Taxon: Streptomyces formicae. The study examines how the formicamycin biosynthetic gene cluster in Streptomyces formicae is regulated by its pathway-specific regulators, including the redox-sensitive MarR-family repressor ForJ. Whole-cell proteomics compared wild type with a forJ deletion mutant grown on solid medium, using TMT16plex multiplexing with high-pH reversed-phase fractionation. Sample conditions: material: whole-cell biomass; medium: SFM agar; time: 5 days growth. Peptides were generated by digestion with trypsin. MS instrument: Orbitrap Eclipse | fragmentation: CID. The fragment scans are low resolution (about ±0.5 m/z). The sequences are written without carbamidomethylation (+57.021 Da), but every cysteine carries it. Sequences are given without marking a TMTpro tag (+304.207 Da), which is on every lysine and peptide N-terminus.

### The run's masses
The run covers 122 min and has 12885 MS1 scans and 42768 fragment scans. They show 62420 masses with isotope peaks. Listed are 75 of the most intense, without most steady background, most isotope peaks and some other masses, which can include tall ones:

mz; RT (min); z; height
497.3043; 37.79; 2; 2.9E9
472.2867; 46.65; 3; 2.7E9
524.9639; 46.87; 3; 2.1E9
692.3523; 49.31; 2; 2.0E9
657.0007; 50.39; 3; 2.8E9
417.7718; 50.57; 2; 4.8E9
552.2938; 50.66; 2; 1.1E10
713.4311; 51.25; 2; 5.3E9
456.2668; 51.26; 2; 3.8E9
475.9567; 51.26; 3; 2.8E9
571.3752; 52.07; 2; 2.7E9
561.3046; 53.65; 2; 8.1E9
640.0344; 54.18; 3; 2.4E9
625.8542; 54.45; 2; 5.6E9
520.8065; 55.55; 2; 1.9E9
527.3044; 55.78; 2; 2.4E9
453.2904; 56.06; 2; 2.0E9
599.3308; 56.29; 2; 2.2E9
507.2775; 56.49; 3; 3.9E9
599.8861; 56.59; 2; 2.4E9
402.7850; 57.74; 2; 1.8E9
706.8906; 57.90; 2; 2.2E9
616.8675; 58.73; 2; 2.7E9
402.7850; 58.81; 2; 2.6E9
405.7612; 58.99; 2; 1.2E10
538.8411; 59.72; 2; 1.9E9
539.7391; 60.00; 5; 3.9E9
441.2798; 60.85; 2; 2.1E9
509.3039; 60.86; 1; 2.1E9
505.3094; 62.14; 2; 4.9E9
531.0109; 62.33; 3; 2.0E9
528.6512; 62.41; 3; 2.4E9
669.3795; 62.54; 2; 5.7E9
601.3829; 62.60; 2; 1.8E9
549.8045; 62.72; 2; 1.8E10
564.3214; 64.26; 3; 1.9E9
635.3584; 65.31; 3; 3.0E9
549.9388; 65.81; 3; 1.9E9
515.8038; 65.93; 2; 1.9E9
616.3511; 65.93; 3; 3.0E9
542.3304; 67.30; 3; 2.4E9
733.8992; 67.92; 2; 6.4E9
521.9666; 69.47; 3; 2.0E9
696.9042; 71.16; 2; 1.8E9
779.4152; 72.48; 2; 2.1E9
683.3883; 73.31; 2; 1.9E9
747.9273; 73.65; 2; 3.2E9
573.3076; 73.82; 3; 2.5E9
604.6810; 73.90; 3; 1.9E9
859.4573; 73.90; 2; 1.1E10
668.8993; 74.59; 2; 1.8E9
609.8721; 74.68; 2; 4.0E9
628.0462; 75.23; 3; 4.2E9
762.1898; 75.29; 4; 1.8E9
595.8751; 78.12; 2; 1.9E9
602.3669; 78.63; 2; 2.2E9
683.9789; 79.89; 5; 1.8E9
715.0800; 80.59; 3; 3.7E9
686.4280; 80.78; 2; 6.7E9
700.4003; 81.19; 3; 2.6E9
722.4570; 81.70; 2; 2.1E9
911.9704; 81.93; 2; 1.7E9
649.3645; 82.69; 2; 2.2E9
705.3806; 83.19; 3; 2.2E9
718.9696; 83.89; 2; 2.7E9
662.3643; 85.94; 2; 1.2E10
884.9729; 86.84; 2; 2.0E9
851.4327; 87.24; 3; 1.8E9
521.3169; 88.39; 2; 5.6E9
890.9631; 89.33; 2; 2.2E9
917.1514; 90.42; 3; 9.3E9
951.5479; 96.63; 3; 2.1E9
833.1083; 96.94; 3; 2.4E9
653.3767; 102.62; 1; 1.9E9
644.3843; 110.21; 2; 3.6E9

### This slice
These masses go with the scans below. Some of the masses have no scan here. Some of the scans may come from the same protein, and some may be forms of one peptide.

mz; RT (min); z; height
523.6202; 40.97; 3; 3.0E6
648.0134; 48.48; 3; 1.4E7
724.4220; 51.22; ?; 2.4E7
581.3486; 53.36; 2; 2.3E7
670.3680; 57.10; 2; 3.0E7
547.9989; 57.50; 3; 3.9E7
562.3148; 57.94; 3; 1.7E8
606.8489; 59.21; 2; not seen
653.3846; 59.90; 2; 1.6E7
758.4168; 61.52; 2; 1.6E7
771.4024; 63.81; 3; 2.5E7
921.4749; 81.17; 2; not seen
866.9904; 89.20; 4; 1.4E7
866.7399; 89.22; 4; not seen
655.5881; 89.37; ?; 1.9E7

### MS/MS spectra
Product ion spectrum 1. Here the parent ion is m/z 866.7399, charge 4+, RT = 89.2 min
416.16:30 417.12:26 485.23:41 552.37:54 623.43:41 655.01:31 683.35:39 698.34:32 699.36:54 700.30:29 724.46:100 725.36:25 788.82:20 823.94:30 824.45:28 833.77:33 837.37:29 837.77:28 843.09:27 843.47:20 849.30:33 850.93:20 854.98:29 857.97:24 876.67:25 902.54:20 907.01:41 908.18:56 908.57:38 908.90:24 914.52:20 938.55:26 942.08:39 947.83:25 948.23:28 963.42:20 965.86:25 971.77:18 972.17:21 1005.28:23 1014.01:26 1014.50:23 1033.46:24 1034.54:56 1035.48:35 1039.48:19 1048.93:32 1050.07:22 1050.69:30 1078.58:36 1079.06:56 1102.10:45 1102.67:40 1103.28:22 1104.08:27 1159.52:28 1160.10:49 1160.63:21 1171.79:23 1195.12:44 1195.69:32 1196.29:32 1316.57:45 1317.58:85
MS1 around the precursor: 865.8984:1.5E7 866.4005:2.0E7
Assignments: y2 552.37, y3 623.43, y4 724.46, y5 837.37, y6 938.55, y19(2+) 1079.06, b8 1171.79, b9(2+) 655.01, b10(2+) 683.35, b12(2+) 788.82, b13(2+) 823.94, b19(2+) 1102.10, b20(2+) 1160.10, b21(2+) 1195.12, b22(3+) 843.09, b23(3+) 876.67, b24(3+) 914.52, b26(3+) 971.77, y4 iso1 725.36
Hits:
1. ELVGLLNQHGPLAVGLTGEDAHTITATK (confidence 99%)

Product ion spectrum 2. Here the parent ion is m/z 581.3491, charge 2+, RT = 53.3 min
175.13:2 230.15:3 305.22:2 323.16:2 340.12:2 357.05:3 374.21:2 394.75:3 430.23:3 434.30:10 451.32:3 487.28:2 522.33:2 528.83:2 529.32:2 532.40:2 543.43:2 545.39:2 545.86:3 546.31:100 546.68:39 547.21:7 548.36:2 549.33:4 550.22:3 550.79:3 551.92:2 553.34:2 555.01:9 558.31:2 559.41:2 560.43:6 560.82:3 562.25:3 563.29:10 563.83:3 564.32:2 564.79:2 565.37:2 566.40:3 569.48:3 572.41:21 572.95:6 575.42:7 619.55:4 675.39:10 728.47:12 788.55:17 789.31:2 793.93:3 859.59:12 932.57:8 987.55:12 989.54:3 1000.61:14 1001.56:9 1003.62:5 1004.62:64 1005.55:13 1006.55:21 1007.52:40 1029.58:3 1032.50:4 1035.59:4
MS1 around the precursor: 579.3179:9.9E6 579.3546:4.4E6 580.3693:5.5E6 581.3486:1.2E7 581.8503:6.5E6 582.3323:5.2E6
Assignments: y1 175.13, y3 374.21, y6 728.47, b1 434.30, b2 562.25, b3 675.39, b4 788.55, b5 859.59, b6 987.55, parent-18(2+) 572.41
Hits:
1. EQLLAQR (confidence 95%)

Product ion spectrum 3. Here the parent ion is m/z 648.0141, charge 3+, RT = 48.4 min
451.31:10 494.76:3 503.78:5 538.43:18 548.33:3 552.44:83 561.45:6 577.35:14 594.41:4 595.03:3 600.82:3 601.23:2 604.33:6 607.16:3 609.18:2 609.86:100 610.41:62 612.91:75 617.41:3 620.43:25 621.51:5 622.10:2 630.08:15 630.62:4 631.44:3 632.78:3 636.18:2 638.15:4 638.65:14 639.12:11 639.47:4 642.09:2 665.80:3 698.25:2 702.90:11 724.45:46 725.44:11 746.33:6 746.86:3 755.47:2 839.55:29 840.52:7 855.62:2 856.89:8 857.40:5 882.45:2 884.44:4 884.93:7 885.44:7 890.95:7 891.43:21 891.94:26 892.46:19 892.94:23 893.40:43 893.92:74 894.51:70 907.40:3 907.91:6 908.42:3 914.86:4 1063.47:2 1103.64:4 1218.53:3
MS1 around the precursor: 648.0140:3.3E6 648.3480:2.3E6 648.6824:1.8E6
Assignments: y1 451.31, y2 538.43, y3 724.45, y4 839.55, y8(2+) 577.35, b2 548.33, b9 1103.64, b9(2+) 552.44, b10 1218.53, b10(2+) 609.86, b11(2+) 702.90, a3 617.41, y3 iso1 725.44, y4 iso1 840.52
Hits:
1. SRPSGAAGDDWSK (confidence 99%)

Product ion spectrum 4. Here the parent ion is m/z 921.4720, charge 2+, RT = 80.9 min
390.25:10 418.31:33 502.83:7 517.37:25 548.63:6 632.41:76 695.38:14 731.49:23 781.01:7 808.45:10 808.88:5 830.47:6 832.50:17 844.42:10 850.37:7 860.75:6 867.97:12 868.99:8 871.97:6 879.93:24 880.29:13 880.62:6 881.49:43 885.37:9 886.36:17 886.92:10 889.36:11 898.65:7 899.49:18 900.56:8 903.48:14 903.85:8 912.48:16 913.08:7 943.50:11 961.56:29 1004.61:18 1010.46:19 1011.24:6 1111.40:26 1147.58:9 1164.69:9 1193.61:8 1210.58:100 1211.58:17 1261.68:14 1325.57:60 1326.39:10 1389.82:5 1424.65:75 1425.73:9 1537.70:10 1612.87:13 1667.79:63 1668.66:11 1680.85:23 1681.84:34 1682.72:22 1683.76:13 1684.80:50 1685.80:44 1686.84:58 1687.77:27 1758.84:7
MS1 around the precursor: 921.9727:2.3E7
Assignments: y5 695.38, y6 881.49, y7 1010.46, y8 1111.40, y9 1210.58, y10 1325.57, y11 1424.65, b1 418.31, b2 517.37, b3 632.41, b4 731.49, b5 832.50, b6 961.56, b7 1147.58, b8 1261.68, b9 1389.82, b11 1667.79, y9-17 1193.61, b6-18 943.50, a1 390.25, parent-18(2+) 912.48, y9 iso1 1211.58, y10 iso1 1326.39, y11 iso1 1425.73, b11 iso1 1668.66
Hits:
1. LVDVTEWNQYDR (confidence 99%)

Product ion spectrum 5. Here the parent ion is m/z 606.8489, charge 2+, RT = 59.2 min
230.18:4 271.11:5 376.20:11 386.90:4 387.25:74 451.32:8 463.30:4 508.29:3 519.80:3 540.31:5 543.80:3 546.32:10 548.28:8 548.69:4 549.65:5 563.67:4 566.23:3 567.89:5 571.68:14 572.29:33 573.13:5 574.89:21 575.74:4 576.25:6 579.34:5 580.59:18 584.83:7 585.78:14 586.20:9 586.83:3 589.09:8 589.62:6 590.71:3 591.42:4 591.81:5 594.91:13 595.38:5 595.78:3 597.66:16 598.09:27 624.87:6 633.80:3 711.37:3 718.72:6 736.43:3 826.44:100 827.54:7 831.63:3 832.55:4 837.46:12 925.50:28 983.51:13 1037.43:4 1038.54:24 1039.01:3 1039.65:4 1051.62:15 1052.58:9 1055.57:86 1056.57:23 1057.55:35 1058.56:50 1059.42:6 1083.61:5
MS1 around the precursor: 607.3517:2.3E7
Assignments: y3 387.25, y6 736.43, y7 837.46, b1 376.20, b3 548.28, b4 711.37, b5 826.44, b6 925.50, b7 1038.54, y2-17 271.11, parent-18(2+) 598.09, b5 iso1 827.54
Hits:
1. ATAYDVIR (confidence 99%)

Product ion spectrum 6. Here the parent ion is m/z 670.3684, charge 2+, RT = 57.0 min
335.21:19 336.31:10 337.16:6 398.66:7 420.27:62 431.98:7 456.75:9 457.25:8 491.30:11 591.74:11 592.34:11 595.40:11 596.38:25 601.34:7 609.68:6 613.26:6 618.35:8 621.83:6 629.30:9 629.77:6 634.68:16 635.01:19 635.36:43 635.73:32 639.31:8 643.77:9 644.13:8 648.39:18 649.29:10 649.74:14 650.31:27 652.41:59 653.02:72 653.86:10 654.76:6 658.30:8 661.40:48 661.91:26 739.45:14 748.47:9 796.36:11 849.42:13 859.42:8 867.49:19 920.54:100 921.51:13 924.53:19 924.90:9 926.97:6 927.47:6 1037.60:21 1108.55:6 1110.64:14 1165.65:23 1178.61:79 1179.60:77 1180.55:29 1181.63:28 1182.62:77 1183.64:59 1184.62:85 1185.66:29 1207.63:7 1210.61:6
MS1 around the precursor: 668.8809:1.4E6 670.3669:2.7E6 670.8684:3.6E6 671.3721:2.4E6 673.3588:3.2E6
Assignments: y6 601.34, y7 748.47, y9 920.54, b1 420.27, b2 491.30, b3 592.34, b4 739.45, b5 796.36, b6 867.49, b7 924.53, b8 1037.60, b9 1165.65, y8 or b6-18 849.42, parent-18(2+) 661.40, y9 iso1 921.51
Hits:
1. DATFGAGLQR (confidence 99%)

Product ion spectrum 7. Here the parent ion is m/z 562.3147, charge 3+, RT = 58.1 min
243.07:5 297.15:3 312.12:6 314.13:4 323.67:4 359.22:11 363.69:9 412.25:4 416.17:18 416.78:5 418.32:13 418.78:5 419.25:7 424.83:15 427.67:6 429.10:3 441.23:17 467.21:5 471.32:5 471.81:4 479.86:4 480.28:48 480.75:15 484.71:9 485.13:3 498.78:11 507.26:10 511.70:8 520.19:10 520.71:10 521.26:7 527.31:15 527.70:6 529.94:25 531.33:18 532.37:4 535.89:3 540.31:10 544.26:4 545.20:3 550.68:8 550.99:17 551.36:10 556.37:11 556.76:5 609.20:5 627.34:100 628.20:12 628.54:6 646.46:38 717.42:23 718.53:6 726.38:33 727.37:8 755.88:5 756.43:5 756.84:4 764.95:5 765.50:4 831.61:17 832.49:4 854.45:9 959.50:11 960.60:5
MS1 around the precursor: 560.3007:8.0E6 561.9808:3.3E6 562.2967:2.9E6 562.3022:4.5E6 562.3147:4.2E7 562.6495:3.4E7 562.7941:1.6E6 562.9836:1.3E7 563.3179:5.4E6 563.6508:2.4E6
Assignments: y2 312.12, y3 441.23, y4 540.31, y5 627.34, y5(2+) 314.13, y6 726.38, y6(2+) 363.69, y7 854.45, y7(2+) 427.67, y8(2+) 484.71, y9(2+) 520.19, b1 418.32, b2 531.33, b3 646.46, b4 717.42, b4(2+) 359.22, b5 831.61, b6 959.50, b6(2+) 480.28, b7(2+) 529.94, b11(2+) 755.88, b6-18(2+) 471.32, parent-18(3+) 556.37, b2 iso1 532.37, y5 iso1 628.20, b4 iso1 718.53, y6 iso1 727.37, b5 iso1 832.49, b6 iso1 960.60
Hits:
1. LIDANQVSVEHR (confidence 99%)

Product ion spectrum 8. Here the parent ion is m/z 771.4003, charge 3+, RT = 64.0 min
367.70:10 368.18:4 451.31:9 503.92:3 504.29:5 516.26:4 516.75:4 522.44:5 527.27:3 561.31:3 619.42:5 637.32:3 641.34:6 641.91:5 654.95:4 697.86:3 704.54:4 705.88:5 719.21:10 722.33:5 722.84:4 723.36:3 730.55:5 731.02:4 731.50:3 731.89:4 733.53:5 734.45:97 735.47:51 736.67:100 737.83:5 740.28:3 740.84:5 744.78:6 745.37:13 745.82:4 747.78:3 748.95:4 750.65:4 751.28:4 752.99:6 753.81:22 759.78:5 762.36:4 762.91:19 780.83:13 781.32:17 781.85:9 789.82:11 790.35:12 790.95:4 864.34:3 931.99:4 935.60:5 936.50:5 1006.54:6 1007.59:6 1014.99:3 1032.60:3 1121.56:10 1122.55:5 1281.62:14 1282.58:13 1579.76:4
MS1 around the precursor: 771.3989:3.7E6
Assignments: y1 451.31, y2 522.44, y3 637.32, y4 734.45, y4(2+) 367.70, b5 864.34, b6 935.60, b7 1006.54, b8 1121.56, b8(2+) 561.31, b9 1281.62, b9(2+) 641.34, b11(2+) 740.28, b12(2+) 790.35, b4-18 745.37, b12-18(2+) 780.83, y4 iso1 735.47, b8 iso1 1122.55, b9 iso1 1282.58
Hits:
1. WQSGTAADCPTVPDAK (confidence 99%)

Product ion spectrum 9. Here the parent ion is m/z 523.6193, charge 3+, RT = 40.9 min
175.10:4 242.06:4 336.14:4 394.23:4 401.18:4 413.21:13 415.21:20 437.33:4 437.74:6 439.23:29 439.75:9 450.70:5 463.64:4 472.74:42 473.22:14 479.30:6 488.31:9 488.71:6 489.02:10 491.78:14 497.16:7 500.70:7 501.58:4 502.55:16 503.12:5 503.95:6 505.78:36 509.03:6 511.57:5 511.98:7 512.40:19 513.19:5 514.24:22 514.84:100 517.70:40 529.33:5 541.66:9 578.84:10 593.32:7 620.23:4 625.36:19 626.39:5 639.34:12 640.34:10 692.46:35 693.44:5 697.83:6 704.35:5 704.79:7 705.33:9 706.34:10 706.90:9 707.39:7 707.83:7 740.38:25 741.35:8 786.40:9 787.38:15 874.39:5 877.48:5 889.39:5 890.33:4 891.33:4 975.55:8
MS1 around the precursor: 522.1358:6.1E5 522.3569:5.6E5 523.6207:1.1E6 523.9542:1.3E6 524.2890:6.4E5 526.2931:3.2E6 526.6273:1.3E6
Assignments: y1 175.10, y3 413.21, y4 512.40, y5 625.36, y6 740.38, y7 877.48, y7(2+) 439.23, y8(2+) 489.02, b4 593.32, b5 692.46, b6(2+) 415.21, b7(2+) 472.74, b8(2+) 529.33, b9(2+) 578.84, b11(2+) 697.83, y5 iso1 626.39, b5 iso1 693.44, y6 iso1 741.35
Hits:
1. GSSGVHDLVTHR (confidence 99%)

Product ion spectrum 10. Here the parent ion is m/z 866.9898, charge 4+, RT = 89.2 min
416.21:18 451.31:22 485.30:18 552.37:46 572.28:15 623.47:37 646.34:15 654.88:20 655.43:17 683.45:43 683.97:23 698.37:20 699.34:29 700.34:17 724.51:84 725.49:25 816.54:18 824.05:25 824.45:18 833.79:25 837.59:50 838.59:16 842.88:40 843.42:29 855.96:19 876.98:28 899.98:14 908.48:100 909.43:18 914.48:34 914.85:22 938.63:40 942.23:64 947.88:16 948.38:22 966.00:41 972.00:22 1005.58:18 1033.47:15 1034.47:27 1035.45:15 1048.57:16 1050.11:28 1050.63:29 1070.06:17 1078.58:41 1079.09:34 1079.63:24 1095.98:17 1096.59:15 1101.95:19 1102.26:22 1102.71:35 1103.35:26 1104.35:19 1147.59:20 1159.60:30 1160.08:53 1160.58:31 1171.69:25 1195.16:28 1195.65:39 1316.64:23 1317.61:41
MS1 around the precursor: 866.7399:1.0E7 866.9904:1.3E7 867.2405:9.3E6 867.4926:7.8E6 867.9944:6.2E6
Assignments: y1 451.31, y2 552.37, y3 623.47, y4 724.51, y5 837.59, y6 938.63, y18(2+) 1050.11, y19(2+) 1078.58, b5 816.54, b8 1171.69, b9(2+) 654.88, b10(2+) 683.45, b13(2+) 824.05, b19(2+) 1102.26, b20(2+) 1160.08, b21(2+) 1195.65, b22(3+) 842.88, b24(3+) 914.48, y4 iso1 725.49, y5 iso1 838.59
Hits:
1. ELVGLLNQHGPLAVGLTGEDAHTITATK with an M+1 precursor (confidence 98%)

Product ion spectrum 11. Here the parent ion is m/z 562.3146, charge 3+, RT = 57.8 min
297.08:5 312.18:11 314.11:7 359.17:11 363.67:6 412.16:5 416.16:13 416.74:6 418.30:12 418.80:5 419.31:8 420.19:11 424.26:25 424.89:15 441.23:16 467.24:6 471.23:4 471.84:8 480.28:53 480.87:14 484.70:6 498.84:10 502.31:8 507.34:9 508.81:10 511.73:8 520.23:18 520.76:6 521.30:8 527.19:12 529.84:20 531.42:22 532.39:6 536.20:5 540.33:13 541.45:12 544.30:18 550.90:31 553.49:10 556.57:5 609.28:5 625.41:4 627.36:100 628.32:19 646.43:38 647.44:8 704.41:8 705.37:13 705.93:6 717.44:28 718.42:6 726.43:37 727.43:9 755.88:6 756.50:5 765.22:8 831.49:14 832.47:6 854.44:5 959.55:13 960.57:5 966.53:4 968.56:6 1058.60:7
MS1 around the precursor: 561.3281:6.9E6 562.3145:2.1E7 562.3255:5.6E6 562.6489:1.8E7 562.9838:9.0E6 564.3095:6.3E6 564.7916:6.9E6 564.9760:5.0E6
Same precursor as scan 7 and at about the same time. Recurring here: scan 7's y3, y4, y5, y6, y6(2+), y7, y8(2+) and y9(2+).
Assignments: y2 312.18, y3 441.23, y4 540.33, y5 627.36, y6 726.43, y6(2+) 363.67, y7 854.44, y8 968.56, y8(2+) 484.70, y9(2+) 520.23, b1 418.30, b2 531.42, b3 646.43, b4 717.44, b5 831.49, b6 959.55, b6(2+) 480.28, b7 1058.60, b7(2+) 529.84, b11(2+) 755.88, y5-18 609.28, b6-18(2+) 471.23, b2 iso1 532.39, y5 iso1 628.32, b3 iso1 647.44, b4 iso1 718.42, y6 iso1 727.43, b5 iso1 832.47, b6 iso1 960.57
Hits:
1. LIDANQVSVEHR (confidence 99%)

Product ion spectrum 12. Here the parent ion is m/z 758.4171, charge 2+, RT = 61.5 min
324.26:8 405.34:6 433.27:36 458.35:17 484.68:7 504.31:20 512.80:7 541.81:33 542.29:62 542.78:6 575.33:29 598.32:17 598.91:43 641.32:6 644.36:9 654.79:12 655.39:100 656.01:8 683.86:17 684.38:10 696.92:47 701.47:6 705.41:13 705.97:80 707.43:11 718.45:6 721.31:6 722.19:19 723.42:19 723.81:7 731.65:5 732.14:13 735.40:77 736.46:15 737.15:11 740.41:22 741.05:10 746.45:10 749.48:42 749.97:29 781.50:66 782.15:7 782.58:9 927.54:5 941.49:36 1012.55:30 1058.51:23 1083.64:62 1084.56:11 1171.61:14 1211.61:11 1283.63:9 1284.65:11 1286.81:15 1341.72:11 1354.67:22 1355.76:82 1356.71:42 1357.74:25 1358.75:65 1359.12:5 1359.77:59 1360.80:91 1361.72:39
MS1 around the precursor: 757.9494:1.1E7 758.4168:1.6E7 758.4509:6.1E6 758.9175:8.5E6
Assignments: y4 458.35, y6 684.38, y7 781.50, y8 941.49, y9 1012.55, y10 1083.64, y10(2+) 542.29, b1 433.27, b2 504.31, b3 575.33, b4 735.40, b7 1058.51, b8 1171.61, b9 1284.65, b10 1341.72, b4-17 718.45, a1 405.34, a4 707.43, parent-18(2+) 749.48, b4 iso1 736.46, y10 iso1 1084.56
Hits:
1. QAACPPELLGR (confidence 99%)

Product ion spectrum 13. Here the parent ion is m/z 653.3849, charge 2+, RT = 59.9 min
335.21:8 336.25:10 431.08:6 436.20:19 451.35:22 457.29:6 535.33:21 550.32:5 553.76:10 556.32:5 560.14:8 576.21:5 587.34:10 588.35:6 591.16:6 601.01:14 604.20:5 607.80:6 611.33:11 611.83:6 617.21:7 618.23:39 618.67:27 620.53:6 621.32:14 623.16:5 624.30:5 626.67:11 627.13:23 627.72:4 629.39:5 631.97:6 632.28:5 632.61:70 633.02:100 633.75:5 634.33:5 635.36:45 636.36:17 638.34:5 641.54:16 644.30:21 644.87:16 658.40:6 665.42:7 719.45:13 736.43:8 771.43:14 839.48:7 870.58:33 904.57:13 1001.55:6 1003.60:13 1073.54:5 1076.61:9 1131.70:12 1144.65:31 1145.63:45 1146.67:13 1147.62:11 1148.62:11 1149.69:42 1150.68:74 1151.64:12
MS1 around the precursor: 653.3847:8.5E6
Assignments: y5 587.34, y6 658.40, y7 771.43, y8 870.58, b1 436.20, b2 535.33, b4 719.45, b6 904.57, b7 1003.60, b8 1131.70, a3 620.53, parent-18(2+) 644.30
Hits:
1. MVLAGQVQR (confidence 99%)

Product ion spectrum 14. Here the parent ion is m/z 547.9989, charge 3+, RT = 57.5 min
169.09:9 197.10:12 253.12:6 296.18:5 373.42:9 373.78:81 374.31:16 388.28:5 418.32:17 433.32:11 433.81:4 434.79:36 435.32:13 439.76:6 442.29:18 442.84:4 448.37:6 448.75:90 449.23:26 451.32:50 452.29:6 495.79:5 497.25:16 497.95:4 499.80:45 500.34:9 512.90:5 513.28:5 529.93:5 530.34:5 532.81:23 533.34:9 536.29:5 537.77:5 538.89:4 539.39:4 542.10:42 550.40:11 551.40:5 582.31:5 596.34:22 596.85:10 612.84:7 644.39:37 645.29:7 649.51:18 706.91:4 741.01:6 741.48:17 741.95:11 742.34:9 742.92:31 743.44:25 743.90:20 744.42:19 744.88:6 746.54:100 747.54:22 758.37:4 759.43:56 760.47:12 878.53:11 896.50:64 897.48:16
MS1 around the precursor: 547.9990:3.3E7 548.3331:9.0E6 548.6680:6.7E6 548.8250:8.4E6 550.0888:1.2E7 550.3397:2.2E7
Assignments: y1 451.32, y2 550.40, y3 649.51, y4 746.54, y4(2+) 373.78, y5(2+) 442.29, y6(2+) 499.80, y8(2+) 612.84, b1 418.32, b3 644.39, b4 759.43, b5 896.50, b5(2+) 448.75, b6(2+) 497.25, b8(2+) 596.34, y1-18 433.32, y2-17 533.34, b5-18 878.53, b5-18(2+) 439.76, b7-18(2+) 537.77, parent-18(3+) 542.10, y1 iso1 452.29, y2 iso1 551.40, b3 iso1 645.29, y4 iso1 747.54, b4 iso1 760.47, b5 iso1 897.48
Hits:
1. LPEDHPVVK (confidence 99%)

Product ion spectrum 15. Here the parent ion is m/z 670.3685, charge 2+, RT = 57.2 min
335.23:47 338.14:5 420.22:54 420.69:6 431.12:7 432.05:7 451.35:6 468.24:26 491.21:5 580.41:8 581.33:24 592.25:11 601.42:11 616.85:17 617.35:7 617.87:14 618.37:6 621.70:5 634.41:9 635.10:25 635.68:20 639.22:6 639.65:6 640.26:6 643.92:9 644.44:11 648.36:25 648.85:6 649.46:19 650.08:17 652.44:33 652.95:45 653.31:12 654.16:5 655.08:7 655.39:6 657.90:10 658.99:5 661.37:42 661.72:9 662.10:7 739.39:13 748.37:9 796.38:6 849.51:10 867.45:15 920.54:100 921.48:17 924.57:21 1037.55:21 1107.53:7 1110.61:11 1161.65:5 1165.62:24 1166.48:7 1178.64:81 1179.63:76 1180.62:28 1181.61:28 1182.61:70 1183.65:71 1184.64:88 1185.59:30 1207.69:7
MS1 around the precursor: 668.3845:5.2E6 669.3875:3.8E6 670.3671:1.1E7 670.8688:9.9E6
The same precursor as scan 6 and at about the same time. Shared peaks include that scan's b5, b6, b7, b8, b9, y6, y7 and y9.
Assignments: y6 601.42, y7 748.37, y8 849.51, y9 920.54, b1 420.22, b2 491.21, b3 592.25, b4 739.39, b5 796.38, b6 867.45, b7 924.57, b8 1037.55, b9 1165.62, parent-18(2+) 661.37, y9 iso1 921.48, b9 iso1 1166.48
Hits:
1. DATFGAGLQR (confidence 99%)

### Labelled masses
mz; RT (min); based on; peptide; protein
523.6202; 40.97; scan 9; GSSGVHDLVTHR; Beta-lactamase-related domain-containing protein (A0A291QH41)
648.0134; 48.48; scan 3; SRPSGAAGDDWSK; Aminopeptidase (A0A291Q4Z8)
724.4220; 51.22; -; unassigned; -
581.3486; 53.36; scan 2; EQLLAQR; DNA (cytosine-5-)-methyltransferase (A0A291Q7R6)
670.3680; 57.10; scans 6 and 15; DATFGAGLQR; Beta-lactamase-related domain-containing protein (A0A291QH41)
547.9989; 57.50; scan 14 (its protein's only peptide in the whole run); LPEDHPVVK; Helix-turn-helix domain-containing protein (A0ABY3WKS1) (rests on one peptide)
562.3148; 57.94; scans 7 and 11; LIDANQVSVEHR; Aminopeptidase (A0A291Q4Z8)
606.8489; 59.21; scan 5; ATAYDVIR; DNA (cytosine-5-)-methyltransferase (A0A291Q7R6)
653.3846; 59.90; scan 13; MVLAGQVQR; argB
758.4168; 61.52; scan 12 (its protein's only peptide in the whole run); QAACPPELLGR; Major facilitator superfamily MFS_1 (A0A291Q1E1) (rests on one peptide)
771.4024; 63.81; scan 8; WQSGTAADCPTVPDAK; Aminopeptidase (A0A291Q4Z8)
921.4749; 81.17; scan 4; LVDVTEWNQYDR; Beta-lactamase-related domain-containing protein (A0A291QH41)
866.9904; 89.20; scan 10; ELVGLLNQHGPLAVGLTGEDAHTITATK with an M+1 precursor; argB
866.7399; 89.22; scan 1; ELVGLLNQHGPLAVGLTGEDAHTITATK; argB
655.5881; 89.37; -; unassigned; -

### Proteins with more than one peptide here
- Scans 1, 10 and 13: 2 peptides of Acetylglutamate kinase (argB, A0A291Q448). These scans cover residues 105-141 of its 306 residues.
- Scans 2 and 5: 2 peptides of DNA (cytosine-5-)-methyltransferase (KY5_2570, A0A291Q7R6). These scans cover residues 110-117 and 443-449 of its 495 residues.
- Scans 3, 7, 8 and 11: 3 peptides of Aminopeptidase (KY5_1803c, A0A291Q4Z8). These scans cover residues 120-131, 136-148 and 284-299 of its 450 residues.
- Scans 4, 6, 9 and 15: 3 peptides of Beta-lactamase-related domain-containing protein (KY5_5819, A0A291QH41). These scans cover residues 82-93, 264-275 and 318-327 of its 386 residues.